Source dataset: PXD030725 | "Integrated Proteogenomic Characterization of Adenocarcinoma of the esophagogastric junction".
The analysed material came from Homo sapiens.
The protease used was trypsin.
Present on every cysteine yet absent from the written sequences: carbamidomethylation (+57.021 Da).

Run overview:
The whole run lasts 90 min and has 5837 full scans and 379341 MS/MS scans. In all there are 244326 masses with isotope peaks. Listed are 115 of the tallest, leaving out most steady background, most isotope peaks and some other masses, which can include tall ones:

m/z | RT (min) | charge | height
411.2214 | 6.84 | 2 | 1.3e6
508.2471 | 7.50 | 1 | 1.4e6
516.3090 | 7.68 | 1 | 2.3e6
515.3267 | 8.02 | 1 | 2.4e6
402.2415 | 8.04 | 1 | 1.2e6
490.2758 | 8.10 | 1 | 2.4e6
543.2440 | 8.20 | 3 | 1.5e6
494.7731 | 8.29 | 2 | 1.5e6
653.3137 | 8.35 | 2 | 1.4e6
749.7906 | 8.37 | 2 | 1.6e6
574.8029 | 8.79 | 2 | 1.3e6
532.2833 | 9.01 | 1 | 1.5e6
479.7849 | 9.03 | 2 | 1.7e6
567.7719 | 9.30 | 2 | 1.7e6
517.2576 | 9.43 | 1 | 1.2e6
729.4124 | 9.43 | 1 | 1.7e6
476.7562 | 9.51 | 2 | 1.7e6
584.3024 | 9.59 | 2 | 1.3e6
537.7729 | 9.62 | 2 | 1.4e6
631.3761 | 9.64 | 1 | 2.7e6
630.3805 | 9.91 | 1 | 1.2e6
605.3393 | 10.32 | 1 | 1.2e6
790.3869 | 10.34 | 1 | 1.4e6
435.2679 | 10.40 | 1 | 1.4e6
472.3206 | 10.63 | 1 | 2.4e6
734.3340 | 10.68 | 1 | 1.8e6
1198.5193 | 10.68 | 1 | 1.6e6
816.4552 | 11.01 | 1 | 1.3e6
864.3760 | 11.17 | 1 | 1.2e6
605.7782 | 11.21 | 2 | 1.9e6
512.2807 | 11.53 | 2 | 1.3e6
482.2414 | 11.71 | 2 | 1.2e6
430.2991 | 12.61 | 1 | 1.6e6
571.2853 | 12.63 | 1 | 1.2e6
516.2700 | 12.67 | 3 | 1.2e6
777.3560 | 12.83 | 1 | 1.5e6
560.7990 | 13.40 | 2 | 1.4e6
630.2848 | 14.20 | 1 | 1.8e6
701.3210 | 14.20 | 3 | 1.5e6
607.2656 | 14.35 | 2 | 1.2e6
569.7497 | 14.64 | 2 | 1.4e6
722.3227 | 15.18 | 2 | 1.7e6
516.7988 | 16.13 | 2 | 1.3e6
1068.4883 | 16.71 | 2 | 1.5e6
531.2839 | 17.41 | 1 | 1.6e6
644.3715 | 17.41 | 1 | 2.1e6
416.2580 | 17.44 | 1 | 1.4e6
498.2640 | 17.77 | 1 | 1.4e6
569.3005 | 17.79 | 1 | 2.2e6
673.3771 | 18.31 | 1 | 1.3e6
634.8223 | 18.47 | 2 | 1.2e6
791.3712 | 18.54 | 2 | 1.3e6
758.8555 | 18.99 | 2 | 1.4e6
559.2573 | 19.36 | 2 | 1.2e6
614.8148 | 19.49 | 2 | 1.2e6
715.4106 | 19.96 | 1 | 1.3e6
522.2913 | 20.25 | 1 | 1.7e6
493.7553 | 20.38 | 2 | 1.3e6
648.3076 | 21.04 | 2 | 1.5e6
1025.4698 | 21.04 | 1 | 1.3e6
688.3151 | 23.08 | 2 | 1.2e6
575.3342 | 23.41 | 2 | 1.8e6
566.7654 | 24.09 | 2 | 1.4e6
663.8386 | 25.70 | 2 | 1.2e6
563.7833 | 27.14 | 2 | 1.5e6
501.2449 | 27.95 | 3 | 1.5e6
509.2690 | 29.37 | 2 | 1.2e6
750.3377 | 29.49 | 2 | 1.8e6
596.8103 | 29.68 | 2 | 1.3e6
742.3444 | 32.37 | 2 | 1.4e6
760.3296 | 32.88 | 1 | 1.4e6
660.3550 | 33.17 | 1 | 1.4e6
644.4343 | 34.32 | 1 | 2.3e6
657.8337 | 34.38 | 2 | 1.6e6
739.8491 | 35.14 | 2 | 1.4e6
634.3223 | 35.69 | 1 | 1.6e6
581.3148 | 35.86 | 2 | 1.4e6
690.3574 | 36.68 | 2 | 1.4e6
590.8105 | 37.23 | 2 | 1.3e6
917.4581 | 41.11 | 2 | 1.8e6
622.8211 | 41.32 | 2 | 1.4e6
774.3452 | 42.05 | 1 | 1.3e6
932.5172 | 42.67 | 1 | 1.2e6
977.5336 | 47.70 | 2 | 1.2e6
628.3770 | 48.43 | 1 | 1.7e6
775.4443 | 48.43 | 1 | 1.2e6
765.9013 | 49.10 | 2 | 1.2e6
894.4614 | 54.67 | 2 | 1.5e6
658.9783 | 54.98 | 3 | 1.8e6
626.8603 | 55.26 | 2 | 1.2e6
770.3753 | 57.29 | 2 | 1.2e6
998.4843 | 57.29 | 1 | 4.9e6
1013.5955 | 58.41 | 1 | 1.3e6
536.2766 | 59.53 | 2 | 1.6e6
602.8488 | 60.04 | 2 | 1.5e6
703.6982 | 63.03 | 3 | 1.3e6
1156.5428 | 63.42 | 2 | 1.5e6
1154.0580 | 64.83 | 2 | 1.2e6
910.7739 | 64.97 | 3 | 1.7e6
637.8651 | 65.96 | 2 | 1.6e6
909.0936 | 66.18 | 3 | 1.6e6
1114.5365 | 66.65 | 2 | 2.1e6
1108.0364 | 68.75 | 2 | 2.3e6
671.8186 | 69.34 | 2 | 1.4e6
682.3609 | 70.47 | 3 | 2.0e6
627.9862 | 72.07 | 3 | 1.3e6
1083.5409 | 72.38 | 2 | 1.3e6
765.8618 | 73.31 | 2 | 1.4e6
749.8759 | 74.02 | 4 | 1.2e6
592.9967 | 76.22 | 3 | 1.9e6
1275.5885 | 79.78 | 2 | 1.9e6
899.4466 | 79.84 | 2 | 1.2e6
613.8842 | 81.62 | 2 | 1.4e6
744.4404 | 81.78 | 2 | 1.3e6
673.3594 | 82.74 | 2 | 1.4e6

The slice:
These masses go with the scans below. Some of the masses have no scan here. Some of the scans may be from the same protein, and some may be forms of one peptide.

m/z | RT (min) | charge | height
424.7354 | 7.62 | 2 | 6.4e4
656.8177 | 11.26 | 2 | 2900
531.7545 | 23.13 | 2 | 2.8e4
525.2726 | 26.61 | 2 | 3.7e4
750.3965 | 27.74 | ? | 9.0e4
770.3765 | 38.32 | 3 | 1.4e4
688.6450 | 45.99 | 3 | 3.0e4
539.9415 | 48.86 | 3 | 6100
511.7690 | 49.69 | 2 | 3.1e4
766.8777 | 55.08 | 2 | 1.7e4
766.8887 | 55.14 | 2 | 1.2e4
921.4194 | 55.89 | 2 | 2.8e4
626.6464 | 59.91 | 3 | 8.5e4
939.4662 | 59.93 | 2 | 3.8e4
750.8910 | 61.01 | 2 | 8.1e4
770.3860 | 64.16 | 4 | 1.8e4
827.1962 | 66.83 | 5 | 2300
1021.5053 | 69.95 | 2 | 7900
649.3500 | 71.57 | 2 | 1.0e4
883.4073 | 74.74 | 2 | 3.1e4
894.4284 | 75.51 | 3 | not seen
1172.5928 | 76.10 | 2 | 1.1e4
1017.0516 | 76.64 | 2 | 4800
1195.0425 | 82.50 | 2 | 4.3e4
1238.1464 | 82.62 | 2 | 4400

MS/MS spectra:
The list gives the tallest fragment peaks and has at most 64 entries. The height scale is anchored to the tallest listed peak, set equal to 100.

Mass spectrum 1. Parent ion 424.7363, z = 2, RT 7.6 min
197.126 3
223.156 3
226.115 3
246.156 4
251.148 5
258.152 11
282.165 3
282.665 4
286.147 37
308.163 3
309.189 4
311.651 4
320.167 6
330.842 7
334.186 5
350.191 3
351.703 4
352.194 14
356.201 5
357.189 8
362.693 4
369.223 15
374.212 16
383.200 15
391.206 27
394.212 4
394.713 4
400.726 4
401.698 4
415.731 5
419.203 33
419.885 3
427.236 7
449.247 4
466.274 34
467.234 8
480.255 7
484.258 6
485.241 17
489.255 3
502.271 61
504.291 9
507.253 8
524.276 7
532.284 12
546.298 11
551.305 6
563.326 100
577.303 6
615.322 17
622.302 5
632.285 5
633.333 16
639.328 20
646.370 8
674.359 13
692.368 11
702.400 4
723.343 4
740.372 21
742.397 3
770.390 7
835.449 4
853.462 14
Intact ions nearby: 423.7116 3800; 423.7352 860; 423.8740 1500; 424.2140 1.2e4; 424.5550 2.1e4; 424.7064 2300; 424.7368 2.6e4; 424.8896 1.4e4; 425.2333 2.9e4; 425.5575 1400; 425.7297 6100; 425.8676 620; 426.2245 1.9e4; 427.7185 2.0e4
Peptide call: REPPPPR [0.99]
Fragment assignments: y5 563.326, b2 286.147, y4 466.274, y3 369.223, b3 383.200, y3-NH3 352.194, b6 674.359, a2 258.152, y5-NH3 546.298, y6 692.368, b4 480.255, b5 577.303, precursor-H2O^2 415.731, y4-NH3 449.247, y5^2 282.165

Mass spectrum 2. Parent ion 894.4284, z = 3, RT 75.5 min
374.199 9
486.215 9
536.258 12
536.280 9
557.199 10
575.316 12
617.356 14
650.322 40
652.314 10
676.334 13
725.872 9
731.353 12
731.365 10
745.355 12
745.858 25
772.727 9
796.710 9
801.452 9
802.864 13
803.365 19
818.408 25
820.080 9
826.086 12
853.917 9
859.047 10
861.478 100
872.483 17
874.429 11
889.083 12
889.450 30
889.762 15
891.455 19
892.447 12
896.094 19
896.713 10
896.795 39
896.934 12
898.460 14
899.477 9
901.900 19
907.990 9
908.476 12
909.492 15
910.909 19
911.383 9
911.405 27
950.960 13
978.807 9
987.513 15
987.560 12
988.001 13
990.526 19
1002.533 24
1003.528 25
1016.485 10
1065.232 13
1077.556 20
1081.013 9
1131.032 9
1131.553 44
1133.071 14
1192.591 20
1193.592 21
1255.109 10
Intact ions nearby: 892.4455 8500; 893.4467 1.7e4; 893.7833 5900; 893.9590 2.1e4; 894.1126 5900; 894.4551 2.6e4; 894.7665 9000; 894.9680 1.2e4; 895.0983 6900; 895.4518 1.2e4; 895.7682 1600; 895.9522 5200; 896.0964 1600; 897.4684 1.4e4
Peptide call: GHLDVQPAALEDGWDSEPFTLVER [0.90]
Fragment assignments: y7 861.478, b6 650.322, b9 889.450, b17^2 iso1 911.405, b8 818.408, b10 iso1 1003.528, b10 1002.533, y10 iso1 1193.592, y9 1077.556, y10 1192.591, b15^2 iso1 803.365, b17^2 910.909, b17-H2O^2 901.900, y8 990.526, y5 617.356, b15^2 802.864, b14^2 745.355, y15^2 896.934, b13^2 652.314, y18^2 1016.485, b7^2 374.199, b21-H2O^2 1131.032

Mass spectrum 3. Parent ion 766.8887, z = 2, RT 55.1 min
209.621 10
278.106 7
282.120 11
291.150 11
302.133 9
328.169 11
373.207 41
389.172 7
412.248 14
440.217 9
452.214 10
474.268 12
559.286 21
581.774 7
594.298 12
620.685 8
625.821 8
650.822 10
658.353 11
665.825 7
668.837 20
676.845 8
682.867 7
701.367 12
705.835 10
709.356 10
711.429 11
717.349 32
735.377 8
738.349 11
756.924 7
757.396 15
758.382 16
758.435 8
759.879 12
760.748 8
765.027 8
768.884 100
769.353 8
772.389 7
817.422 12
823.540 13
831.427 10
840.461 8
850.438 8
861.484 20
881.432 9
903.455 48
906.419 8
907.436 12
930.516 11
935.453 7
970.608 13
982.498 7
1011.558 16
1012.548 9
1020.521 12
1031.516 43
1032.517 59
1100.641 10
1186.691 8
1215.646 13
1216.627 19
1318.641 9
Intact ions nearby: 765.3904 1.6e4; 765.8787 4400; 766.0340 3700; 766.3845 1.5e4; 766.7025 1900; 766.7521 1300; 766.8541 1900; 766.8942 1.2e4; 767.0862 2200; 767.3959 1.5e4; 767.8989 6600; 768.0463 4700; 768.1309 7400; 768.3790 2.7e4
Peptide call: W[+31.9898]VAIQSVSAWPEK [0.85]
Fragment assignments: b8 903.455, y9 1031.516, y3 373.207, b6 717.349, y4 559.286, precursor-NH3^2 758.382, y11 1215.646

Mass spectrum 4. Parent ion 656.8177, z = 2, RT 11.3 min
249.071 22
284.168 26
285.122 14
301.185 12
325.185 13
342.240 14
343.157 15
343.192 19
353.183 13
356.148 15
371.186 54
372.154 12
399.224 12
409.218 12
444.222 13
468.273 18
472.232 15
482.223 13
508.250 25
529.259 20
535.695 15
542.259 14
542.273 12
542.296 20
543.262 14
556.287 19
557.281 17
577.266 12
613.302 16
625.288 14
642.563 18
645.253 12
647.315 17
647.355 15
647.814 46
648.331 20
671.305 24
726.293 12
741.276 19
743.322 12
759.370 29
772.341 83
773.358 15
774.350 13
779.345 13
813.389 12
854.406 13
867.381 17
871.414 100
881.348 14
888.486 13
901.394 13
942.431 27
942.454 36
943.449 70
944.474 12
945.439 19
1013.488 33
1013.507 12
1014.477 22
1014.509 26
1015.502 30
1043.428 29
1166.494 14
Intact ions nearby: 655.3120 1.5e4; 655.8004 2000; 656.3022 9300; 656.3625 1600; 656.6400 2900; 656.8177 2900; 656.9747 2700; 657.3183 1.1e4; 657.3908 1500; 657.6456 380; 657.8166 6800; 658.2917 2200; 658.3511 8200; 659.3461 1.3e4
Peptide call: EAVAAVTEEEHK [0.99]
Fragment assignments: y7 871.414, y6 772.341, b4 371.186, precursor-H2O^2 647.814, y8 942.454, y9 1013.488, y2 284.168, y5 671.305, y4 542.259, y7-NH3 854.406, b4-H2O 353.183

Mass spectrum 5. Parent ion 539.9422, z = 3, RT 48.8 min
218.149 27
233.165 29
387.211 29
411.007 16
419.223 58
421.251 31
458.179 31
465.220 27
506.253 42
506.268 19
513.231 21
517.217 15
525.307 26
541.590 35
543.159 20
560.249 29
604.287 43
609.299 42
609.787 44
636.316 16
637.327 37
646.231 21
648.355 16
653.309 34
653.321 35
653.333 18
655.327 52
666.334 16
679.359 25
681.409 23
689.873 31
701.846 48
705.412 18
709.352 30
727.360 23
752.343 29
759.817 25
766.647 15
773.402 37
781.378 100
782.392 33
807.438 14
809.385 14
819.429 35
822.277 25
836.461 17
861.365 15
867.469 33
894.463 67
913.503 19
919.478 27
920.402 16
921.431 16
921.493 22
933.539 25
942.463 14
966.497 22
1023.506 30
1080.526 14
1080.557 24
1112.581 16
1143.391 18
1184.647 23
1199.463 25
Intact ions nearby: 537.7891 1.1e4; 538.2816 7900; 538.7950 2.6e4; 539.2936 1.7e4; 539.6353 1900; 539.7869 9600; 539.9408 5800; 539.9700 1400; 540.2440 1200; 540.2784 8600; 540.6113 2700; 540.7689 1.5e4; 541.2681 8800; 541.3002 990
Peptide call: SLSLHGIEGAFSGSGAK [0.99]
Fragment assignments: y9 781.378, b9 894.463, y5 419.223, y6 506.253, y13^2 609.299, y7 653.321, b8-H2O 819.429, int. LHGI 421.251, y11 1023.506, y15^2 709.352, y2 218.149, b16-H2O^2 727.360, y12 1080.526

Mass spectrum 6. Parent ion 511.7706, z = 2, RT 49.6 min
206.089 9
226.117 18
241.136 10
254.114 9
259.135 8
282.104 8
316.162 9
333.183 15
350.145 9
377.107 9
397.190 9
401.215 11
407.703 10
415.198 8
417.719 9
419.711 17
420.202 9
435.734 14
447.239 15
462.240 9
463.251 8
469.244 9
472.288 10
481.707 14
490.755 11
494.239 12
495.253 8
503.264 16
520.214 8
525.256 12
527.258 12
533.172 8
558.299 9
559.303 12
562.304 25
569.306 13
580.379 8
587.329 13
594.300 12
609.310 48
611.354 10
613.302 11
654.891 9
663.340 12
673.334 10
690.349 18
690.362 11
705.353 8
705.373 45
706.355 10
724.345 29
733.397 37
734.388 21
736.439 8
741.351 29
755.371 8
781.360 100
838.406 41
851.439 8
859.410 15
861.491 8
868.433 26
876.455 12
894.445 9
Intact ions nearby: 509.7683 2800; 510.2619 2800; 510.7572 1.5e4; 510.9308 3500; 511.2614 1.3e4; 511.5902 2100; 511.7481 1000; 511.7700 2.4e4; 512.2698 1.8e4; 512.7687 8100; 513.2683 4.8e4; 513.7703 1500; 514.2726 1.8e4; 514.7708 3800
Peptide call: ALPEFFNGK [0.50]
Fragment assignments: y7 838.406, y6 741.351, y7^2 419.711, precursor-NH3^2 503.264, b8-NH3 859.410, b5 558.299, b6 705.353

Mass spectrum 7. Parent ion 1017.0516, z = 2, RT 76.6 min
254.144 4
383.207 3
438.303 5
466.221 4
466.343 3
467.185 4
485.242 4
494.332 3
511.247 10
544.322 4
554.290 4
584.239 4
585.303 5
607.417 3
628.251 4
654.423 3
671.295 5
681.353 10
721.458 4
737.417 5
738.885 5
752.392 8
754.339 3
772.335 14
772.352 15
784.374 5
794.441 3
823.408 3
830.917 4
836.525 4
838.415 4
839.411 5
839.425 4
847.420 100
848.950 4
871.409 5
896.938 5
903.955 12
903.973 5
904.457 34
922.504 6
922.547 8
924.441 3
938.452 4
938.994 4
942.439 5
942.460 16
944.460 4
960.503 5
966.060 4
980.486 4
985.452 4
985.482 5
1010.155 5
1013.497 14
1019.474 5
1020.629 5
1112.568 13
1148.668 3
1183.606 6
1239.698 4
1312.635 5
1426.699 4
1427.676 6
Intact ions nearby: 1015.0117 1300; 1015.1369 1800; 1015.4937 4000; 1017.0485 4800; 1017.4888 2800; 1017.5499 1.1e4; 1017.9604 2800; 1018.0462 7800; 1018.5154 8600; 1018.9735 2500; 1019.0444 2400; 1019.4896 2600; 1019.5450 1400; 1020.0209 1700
Compared with scan 4, the neutral mass is about 720.47 Da heavier. The peaks in common include scan 4's y5, y6, y7, y8 and y9.
Peptide call: ILIPGINEAVAAVTEEEHK [0.99]
Fragment assignments: y16^2 847.420, y8 942.460, y6 772.352, y9 1013.497, y10 1112.568, y11 1183.606, y5 671.295, y7 871.409, y17^2 903.973, b10 1020.629, y12 1312.635, y18^2 960.503, b7 721.458, y13 1426.699, y16-H2O^2 838.415, b6 607.417, y6-H2O 754.339, y8-H2O 924.441, b5 494.332, a5 466.343

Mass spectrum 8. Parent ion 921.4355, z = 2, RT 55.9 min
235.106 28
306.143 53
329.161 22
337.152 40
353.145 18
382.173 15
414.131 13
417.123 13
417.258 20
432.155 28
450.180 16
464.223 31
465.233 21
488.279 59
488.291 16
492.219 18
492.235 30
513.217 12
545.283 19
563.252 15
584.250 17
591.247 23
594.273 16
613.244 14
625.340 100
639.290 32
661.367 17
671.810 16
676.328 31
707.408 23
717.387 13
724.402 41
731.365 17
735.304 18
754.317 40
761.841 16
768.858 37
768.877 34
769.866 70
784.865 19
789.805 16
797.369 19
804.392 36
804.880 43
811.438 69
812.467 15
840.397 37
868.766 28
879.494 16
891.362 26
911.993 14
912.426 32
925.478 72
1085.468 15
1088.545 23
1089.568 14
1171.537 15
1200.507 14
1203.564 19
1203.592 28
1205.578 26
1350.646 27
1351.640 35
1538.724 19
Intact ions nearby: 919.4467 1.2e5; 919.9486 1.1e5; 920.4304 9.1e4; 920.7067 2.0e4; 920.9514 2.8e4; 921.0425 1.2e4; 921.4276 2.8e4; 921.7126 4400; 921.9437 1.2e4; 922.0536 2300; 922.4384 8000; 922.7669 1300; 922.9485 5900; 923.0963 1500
Peptide call: YAAWFDYNSVHAIER [0.99]
Fragment assignments: y5 625.340, y8 925.478, b13^2 769.866, y7 811.438, y4 488.279, b3 306.143, y6 724.402, b6 754.317, y12^2 768.858, y13^2 804.392, y11 iso1 1351.640, precursor-H2O^2 912.426, b5 639.290, a4 464.223, b2 235.106, y11 1350.646, y9 1088.545, int. AAW 329.161, y10 1203.564, b13 1538.724, b4 492.219, b10-NH3 1200.507

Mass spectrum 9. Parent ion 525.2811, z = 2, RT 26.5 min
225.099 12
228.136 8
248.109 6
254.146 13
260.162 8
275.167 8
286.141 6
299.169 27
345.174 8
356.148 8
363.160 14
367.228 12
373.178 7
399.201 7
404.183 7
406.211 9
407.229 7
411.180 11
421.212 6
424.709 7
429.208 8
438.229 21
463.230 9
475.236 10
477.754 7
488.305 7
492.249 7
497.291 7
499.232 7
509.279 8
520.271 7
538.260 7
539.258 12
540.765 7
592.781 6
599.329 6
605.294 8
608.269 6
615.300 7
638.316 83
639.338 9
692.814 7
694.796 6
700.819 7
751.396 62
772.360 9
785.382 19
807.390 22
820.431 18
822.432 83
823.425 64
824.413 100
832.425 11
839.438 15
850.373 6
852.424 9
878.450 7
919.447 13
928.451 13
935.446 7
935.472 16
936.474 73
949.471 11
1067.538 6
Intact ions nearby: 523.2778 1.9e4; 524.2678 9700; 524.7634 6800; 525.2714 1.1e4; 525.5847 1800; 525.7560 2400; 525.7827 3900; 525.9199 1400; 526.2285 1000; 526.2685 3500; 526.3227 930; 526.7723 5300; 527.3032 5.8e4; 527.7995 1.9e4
Peptide call: INALEAYQK [0.99]
Fragment assignments: y7 822.432, y5 638.316, y8 936.474, y6 751.396, b3 299.169, y3 438.229, y8-NH3 919.447, b2 228.136, y2 275.167, y4 509.279, y4-NH3 492.249, y3-NH3 421.212

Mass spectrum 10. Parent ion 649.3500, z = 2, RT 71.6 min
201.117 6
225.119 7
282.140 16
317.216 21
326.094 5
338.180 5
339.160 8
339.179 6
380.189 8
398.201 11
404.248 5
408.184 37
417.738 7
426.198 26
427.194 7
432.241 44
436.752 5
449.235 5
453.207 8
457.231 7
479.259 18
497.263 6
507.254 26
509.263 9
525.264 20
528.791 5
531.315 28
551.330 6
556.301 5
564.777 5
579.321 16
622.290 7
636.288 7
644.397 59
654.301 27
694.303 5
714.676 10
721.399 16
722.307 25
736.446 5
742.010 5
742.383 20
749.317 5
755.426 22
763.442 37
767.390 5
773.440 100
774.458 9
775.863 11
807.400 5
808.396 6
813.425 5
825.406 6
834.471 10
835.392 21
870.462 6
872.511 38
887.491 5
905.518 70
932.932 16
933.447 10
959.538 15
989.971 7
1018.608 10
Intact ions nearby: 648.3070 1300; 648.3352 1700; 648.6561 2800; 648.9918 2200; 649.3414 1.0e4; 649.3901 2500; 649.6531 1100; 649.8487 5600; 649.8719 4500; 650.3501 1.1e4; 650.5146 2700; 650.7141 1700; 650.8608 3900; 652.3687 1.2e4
Peptide call: [-17.0265]-QLGGSVELVDIGK [0.99]
Fragment assignments: y7 773.440, y6 644.397, y4 432.241, y8 872.511, b5-H2O 408.184, y5 531.315, b7 654.301, b5 426.198, b6-H2O 507.254, y7-H2O 755.426, y3 317.216, b6 525.264, b3 282.140, y9 959.538, a5 398.201, b4 339.160, b7-H2O 636.288, y11-NH3^2 528.791, b8 767.390, y8^2 436.752

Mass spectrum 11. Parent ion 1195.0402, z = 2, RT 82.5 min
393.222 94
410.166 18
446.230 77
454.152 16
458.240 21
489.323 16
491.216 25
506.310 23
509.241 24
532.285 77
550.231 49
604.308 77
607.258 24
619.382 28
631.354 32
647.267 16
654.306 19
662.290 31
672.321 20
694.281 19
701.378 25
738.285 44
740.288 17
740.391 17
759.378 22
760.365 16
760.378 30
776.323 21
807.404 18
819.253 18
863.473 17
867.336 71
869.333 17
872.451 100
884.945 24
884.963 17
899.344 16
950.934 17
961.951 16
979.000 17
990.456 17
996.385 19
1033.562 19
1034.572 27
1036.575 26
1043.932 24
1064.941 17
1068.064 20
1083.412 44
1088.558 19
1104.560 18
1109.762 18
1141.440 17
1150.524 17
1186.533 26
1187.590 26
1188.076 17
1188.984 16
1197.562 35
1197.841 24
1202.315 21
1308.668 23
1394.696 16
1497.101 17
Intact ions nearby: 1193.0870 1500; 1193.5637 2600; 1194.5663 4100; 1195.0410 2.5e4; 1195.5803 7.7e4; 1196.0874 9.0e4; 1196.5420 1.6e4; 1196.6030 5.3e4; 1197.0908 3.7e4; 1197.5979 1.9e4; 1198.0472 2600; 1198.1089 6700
Peptide call: FCLEGMEESGSEGLDELIFAR [0.98]
Fragment assignments: y3 393.222, b7 867.336, b4 550.231, b6 738.285, b9 1083.412, y5 619.382, precursor-NH3^2 1186.533, b5 607.258, y4 506.310, b8 996.385, y9 1033.562, y7 863.473

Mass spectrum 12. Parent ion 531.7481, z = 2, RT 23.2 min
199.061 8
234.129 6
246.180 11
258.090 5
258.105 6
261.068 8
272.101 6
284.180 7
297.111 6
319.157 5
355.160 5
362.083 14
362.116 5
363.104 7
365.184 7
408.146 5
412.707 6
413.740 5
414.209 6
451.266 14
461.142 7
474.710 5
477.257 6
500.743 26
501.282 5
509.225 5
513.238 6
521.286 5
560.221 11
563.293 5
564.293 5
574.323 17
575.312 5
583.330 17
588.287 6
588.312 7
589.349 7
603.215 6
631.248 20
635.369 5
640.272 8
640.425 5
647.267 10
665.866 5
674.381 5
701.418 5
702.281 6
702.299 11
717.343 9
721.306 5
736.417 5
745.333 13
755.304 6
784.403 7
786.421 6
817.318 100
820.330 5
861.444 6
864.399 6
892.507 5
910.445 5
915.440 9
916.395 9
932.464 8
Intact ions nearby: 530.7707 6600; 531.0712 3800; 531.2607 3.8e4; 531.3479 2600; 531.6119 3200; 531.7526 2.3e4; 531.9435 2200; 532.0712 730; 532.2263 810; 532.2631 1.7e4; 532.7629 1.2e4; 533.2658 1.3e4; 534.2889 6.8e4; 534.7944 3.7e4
Peptide call: M[+15.9949]ME[-18.0106]VAAADVK [0.55] / MM[+15.9949]E[-18.0106]VAAADVK [0.25]
The peaks do not settle the modification site.
Fragment assignments, assuming the first: b8 817.318, b6 631.248, y6 574.323, y2 246.180, b5 560.221, b7 702.299, b9 916.395, b2-H2O 261.068, a3 362.116

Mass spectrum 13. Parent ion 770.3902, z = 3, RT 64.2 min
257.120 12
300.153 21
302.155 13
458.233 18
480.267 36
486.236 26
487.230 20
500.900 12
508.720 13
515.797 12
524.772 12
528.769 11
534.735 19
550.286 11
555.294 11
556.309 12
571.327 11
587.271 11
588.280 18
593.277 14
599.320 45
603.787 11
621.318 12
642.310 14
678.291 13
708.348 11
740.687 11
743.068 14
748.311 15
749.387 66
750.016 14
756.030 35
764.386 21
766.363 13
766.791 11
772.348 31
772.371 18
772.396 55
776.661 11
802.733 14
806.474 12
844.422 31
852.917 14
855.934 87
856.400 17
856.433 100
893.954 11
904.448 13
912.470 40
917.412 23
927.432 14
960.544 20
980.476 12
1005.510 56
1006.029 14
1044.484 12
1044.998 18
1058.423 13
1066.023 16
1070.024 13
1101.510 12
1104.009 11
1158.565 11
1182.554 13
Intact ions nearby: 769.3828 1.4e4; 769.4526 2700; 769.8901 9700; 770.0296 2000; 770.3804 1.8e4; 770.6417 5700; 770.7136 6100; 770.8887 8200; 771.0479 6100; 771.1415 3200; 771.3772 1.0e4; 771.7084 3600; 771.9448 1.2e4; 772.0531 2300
Peptide call: no peptide assigned

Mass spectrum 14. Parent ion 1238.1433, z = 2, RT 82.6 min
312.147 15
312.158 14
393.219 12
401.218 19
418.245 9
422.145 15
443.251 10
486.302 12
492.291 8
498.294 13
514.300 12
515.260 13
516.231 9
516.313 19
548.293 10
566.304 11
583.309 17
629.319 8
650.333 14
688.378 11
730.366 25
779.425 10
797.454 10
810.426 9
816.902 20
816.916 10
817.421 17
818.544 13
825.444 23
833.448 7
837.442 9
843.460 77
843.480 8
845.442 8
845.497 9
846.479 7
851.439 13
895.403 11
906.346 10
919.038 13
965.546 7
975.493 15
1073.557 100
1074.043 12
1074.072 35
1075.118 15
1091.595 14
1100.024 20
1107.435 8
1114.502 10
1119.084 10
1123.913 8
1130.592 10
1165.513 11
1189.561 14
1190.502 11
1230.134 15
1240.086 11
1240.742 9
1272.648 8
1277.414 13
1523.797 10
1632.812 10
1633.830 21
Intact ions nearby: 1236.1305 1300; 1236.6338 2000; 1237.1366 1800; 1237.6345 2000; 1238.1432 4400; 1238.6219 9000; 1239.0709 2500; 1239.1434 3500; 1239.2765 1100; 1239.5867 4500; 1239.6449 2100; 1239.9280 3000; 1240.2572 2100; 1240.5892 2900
Peptide call: DTLPVGFIPIQETVDTQEVAFR [0.90]
Fragment assignments: y19^2 1073.557, b8 843.460, b7 730.366, b8-H2O 825.444, int. PVGF 401.218, y14^2 iso1 817.421, b6 583.309, y17^2 975.493, b3-H2O 312.158, int. PVGFI 514.300, y3 393.219, y14 1632.812, y14^2 816.916, y4 492.291

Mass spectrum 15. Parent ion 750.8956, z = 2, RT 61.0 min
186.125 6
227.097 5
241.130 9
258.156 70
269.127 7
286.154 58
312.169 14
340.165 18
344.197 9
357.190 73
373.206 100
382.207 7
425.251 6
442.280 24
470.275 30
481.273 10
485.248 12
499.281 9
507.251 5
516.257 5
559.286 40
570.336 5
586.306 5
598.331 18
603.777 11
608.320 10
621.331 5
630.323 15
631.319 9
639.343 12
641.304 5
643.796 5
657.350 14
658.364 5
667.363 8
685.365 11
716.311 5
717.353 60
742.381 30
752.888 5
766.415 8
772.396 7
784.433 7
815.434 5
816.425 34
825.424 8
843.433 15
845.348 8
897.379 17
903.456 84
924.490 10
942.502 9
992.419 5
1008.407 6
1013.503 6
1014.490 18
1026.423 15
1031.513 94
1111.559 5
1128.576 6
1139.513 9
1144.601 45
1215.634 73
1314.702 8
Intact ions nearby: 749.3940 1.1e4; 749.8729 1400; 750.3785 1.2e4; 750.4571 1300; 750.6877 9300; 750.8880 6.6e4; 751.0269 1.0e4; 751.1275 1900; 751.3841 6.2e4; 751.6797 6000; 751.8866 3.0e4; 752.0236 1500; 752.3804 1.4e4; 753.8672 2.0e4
Relative to scan 3, this peptide measures about 31.99 Da lighter. The peaks in common include that scan's y3, y4, y9 and y11. Shifted by that mass: that scan's b6 to 685.365.
Peptide call: WVAIQSVSAWPEK [0.99]
Fragment assignments: y3 373.206, y9 1031.513, y8 903.456, y11 1215.634, b3 357.190, a2 258.156, y6 717.353, b2 286.154, y10 1144.601, y4 559.286, y7 816.425, precursor-NH3^2 742.381, b4 470.275, a4 442.280, y9-NH3 1014.490, b5 598.331, y5 630.323, b6 685.365, b9-H2O 924.490, y11^2 608.320, b9 942.502, y12 1314.702, b7-H2O 766.415, b7 784.433, y9-H2O 1013.503, b10 1128.576, y9^2 516.257, a5 570.336, y9-H2O^2 507.251, b10-NH3 1111.559

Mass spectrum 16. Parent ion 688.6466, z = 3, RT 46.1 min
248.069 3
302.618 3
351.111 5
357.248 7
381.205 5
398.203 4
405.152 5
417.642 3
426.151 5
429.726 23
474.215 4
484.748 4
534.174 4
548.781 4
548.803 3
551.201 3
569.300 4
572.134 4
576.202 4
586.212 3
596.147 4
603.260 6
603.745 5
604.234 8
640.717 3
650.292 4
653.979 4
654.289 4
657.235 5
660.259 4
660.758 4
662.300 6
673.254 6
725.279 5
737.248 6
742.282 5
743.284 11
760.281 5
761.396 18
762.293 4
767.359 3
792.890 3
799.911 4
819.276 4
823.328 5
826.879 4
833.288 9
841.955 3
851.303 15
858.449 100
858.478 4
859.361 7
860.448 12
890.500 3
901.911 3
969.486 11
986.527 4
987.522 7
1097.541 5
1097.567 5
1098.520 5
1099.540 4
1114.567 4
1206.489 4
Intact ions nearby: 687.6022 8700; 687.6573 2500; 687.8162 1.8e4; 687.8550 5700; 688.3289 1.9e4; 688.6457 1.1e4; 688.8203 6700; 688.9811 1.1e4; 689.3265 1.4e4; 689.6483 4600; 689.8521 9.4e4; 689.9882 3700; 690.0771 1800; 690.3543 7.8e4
Peptide call: no confident match

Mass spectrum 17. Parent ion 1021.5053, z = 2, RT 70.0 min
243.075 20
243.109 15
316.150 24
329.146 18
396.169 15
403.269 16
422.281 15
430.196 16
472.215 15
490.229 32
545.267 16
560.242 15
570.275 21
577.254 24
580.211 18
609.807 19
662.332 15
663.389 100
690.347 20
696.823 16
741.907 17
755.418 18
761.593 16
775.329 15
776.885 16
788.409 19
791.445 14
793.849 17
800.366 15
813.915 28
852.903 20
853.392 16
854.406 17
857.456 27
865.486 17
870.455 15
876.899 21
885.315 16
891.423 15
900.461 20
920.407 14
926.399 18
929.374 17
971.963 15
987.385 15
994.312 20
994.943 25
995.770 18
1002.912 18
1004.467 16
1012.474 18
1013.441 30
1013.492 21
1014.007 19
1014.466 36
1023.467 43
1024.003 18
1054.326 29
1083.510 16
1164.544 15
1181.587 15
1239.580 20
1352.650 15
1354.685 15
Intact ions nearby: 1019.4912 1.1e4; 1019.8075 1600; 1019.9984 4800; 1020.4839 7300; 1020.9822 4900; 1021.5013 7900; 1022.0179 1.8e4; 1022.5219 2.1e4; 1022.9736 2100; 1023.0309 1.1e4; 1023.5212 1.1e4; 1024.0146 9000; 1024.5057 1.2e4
Peptide call: NEFVSLINCSSQPPLISH [0.75]
Fragment assignments: y6 663.389, b4 490.229, b5 577.254, y11 1239.580, b8-NH3 900.461, b6 690.347, y14^2 776.885, y2 243.109, b5-NH3 560.242, y12 1352.650, b10 1164.544, b4-H2O 472.215, y7 791.445

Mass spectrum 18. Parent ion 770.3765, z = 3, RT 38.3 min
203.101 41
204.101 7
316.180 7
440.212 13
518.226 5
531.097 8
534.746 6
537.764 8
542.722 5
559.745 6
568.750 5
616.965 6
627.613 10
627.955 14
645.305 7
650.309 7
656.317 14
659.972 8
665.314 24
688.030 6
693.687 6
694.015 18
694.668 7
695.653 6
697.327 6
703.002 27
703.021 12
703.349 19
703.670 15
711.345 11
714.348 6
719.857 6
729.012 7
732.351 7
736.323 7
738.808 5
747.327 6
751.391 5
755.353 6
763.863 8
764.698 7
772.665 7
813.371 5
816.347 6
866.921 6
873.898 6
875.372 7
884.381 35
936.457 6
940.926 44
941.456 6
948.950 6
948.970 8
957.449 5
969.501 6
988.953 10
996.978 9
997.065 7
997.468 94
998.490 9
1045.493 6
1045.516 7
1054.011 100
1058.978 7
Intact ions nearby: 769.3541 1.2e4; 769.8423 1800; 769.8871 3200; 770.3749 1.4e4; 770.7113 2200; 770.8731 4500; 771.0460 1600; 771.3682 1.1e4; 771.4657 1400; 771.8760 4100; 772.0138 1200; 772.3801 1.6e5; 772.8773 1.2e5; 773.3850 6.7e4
Peptide call: NPDLHEDNVTEQTHHIIIPS [0.90]
Fragment assignments: b18^2 1054.011, b17^2 997.468, b16^2 940.926, y2 203.101, b15^2 884.381, b4 440.212, b17-NH3^2 988.953, precursor-NH3^3 764.698, y3 316.180, b15-H2O^2 875.372, b18-NH3^2 1045.493, b10-NH3^2 559.745, b13^2 747.327, y15^2 866.921, b13-NH3^2 738.808

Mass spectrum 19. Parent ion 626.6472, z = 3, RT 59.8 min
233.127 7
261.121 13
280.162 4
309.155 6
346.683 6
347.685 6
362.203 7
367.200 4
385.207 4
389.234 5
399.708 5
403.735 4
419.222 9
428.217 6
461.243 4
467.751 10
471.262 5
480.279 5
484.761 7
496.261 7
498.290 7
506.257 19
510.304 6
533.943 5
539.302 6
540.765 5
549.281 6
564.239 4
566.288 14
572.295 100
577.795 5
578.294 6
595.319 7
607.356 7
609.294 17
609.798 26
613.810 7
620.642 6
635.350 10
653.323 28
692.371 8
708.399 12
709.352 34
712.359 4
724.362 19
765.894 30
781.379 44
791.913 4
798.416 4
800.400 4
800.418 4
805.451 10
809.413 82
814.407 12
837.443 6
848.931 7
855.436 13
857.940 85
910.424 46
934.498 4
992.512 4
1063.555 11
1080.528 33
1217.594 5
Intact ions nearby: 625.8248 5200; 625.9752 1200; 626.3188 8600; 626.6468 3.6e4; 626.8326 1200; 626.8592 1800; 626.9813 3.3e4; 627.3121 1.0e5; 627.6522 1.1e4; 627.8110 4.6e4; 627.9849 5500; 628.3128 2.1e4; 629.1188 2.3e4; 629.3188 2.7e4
Compared with scan 5, the neutral mass is about 260.12 Da heavier. Shared peaks include scan 5's y5, y6, y7, y9, y12, y13^2 and y15^2.
Peptide call: YPSLSLHGIEGAFSGSGAK [0.99]
Fragment assignments: y18^3 572.295, y18^2 857.940, y17^2 809.413, y10 910.424, y9 781.379, y15^2 709.352, y12 1080.528, y16^2 765.894, y7 653.323, y13^2 iso1 609.798, y6 506.257, y8 724.362, y13^2 609.294, b2 261.121, b8 855.436, int. PSLSLH 635.350, y5 419.222, y4 362.203, a2 233.127, y18-H2O^2 848.931, int. PSLSL 498.290, b9^2 484.761, precursor-H2O^3 620.642, b11^2 iso1 578.294, b10^2 549.281, b8^2 428.217, y12^2 540.765, b7^2 399.708, b11^2 577.795, y13 1217.594, b7 798.416, int. PSLS 385.207, y17-H2O^2 800.418, b4 461.243

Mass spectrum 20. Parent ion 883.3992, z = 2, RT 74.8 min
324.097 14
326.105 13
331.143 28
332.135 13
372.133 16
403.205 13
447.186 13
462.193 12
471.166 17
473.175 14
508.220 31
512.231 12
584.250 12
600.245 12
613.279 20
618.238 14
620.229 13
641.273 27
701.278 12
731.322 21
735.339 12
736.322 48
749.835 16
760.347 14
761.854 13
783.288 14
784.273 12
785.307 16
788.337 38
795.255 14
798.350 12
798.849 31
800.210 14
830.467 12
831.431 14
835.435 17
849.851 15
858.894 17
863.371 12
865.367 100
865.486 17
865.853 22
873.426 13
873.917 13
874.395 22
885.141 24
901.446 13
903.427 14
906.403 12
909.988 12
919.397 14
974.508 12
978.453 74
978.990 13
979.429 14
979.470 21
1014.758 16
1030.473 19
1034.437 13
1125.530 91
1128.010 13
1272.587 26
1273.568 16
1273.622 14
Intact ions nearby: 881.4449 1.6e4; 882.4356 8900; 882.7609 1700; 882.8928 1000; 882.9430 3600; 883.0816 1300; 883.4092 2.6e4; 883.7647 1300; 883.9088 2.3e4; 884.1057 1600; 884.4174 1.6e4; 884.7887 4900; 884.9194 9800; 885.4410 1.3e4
Peptide call: GICYFFIEVECSNK [0.99]
Fragment assignments: y7 865.367, y9 1125.530, y8 978.453, y6 736.322, b6 788.337, y4 508.220, b3 331.143, b5 641.273, y10 1272.587, precursor-H2O^2 874.395, a5 613.279, b8 1030.473, int. CYF 471.166, a6 760.347, int. CYFF 618.238, y5-NH3 620.229, int. ICYF 584.250, y12^2 798.350

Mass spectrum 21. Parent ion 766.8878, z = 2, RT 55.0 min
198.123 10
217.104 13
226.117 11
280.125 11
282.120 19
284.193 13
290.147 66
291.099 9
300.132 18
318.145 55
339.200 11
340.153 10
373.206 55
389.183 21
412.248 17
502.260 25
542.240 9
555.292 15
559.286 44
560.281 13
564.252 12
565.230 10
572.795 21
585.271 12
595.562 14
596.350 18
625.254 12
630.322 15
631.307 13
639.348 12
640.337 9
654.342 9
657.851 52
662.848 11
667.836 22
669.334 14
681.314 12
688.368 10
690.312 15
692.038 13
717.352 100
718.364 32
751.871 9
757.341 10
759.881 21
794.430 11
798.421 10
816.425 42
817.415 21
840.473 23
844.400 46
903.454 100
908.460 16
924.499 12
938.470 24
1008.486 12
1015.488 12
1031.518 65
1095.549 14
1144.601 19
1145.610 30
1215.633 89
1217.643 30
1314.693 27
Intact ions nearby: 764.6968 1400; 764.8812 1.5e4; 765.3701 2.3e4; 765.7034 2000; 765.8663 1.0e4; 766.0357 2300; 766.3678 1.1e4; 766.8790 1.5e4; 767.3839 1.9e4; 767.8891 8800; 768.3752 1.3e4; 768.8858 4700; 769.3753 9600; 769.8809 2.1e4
The same precursor as scan 3 and at about the same time. Shared peaks include scan 3's b6, b8, y3, y4, y9 and y11.
Peptide call: W[+31.9898]VAIQSVSAWPEK [0.90]
Fragment assignments: b8 903.454, b6 717.352, y11 1215.633, a2 290.147, y9 1031.518, y3 373.206, b2 318.145, y12^2 657.851, y4 559.286, b7 816.425, y12 1314.693, b4 502.260, y10^2 572.795, b3 389.183, y10 1144.601, b2-H2O 300.132, b5 630.322, b7-H2O 798.421

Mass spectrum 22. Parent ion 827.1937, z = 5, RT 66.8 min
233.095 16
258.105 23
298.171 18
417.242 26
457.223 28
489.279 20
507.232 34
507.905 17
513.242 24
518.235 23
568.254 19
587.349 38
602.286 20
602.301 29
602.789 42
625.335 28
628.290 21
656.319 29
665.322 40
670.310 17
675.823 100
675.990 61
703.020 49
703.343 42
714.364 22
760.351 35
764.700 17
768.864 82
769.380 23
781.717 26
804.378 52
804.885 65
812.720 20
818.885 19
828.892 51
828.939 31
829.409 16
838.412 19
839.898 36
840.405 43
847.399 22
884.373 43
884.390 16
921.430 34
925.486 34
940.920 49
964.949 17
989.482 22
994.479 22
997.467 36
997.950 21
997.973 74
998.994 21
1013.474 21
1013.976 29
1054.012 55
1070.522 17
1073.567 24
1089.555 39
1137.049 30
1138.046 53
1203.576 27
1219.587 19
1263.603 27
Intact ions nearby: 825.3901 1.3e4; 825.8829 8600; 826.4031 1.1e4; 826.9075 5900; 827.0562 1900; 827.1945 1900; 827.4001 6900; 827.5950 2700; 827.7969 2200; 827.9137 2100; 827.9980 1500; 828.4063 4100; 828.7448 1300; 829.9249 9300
Compared with scan 18, this peptide measures about 1822.82 Da heavier. Recurring here: that scan's b15^2, b16^2, b17^2 and b18^2.
Peptide call: NPDLHEDNVTEQTHHIIIPSYAAWFDYNSVHAIER [0.90]
Fragment assignments: y11^2 675.823, y12^2 768.864, b17^2 iso1 997.973, y13^2 iso1 804.885, y17^3 675.990, b18^2 1054.012, y13^2 804.378, b16^2 940.920, b18^3 703.020, y14^2 iso1 840.405, b17^3 665.322, y14^2 839.898, b17^2 997.467, y12-NH3^2 760.351, y15^2 921.430, y8 925.486, b20-H2O^2 1137.049, y17^2 iso1 1013.976, y5 625.335, y10 1203.576, y3 417.242, y17^2 1013.474, y10^2 602.286, b10^2 568.254, y16^2 964.949, y9-H2O 1070.522, b15^2 884.390

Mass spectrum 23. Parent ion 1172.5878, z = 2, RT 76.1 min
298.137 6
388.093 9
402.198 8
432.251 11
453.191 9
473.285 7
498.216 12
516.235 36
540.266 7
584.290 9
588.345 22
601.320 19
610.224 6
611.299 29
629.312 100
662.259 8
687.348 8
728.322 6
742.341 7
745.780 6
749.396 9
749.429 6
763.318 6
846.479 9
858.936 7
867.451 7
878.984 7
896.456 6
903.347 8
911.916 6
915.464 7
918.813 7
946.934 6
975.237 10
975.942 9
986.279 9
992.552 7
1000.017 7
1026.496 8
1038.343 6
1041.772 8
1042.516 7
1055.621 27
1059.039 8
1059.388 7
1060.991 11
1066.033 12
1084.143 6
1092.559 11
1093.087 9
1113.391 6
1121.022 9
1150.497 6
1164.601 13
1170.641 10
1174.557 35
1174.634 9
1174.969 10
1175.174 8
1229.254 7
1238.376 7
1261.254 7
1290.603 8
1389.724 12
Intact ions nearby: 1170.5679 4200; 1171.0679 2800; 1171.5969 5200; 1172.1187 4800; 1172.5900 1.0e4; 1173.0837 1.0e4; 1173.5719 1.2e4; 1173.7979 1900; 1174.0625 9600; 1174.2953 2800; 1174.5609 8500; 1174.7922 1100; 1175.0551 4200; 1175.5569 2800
Peptide call: DLSEALPETSMDPITGVGVVASR [0.90]
Fragment assignments: b6 629.312, b5 516.235, b6-H2O 611.299, y11 1055.621, y6 588.345, a6 601.320, b5-H2O 498.216, y4 432.251, y12 1170.641, b3-H2O 298.137

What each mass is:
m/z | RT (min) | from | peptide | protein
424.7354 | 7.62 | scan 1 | REPPPPR | REST
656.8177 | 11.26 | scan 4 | EAVAAVTEEEHK | CNDP2
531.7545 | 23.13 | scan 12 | M[+15.9949]ME[-18.0106]VAAADVK (site uncertain) | CNDP2
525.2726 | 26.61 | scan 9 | INALEAYQK | CNDP2
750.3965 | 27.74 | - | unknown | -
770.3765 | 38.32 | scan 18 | NPDLHEDNVTEQTHHIIIPS | SMARCC2
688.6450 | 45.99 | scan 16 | unknown | -
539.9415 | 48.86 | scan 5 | SLSLHGIEGAFSGSGAK | CNDP2
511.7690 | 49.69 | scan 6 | ALPEFFNGK (uncertain) | SMARCC2 (or a close relative), if the peptide is right
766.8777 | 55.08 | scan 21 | W[+31.9898]VAIQSVSAWPEK | CNDP2
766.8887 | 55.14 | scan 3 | W[+31.9898]VAIQSVSAWPEK | CNDP2
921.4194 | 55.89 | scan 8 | YAAWFDYNSVHAIER | SMARCC2
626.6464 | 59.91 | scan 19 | YPSLSLHGIEGAFSGSGAK | CNDP2
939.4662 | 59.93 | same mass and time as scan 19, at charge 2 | YPSLSLHGIEGAFSGSGAK | CNDP2
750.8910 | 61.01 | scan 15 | WVAIQSVSAWPEK | CNDP2
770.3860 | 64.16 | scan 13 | unknown | -
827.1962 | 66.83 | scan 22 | NPDLHEDNVTEQTHHIIIPSYAAWFDYNSVHAIER | SMARCC2
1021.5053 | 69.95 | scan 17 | NEFVSLINCSSQPPLISH (uncertain) | STAU1, if the peptide is right
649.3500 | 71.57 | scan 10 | [-17.0265]-QLGGSVELVDIGK | CNDP2
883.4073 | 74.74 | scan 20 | GICYFFIEVECSNK | CNDP2
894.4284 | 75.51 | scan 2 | GHLDVQPAALEDGWDSEPFTLVER | CNDP2
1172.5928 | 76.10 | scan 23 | DLSEALPETSMDPITGVGVVASR | MVB12B
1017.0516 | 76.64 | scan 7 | ILIPGINEAVAAVTEEEHK | CNDP2
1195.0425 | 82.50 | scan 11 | FCLEGMEESGSEGLDELIFAR | CNDP2
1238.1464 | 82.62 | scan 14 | DTLPVGFIPIQETVDTQEVAFR | MVB12B

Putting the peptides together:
- Scans 2, 3, 4, 5, 7, 9, 10, 11, 12, 15, 19, 20 and 21: 11 peptides of Cytosolic non-specific dipeptidase (CNDP2, Q96KP4). These scans cover residues 25-37, 44-66, 98-121, 141-149, 160-180, 212-225, 257-275 and 311-329 of its 475 residues.
- Scans 8, 18 and 22: 3 peptides of SWI/SNF complex subunit SMARCC2 (SMARCC2, Q8TAQ2). These scans cover residues 409-443 of its 1214 residues. Scan 6 may belong here too.
- Scans 14 and 23: 2 peptides of Multivesicular body subunit 12B (MVB12B, Q9H7P6). These scans cover residues 37-59 and 121-142 of its 319 residues.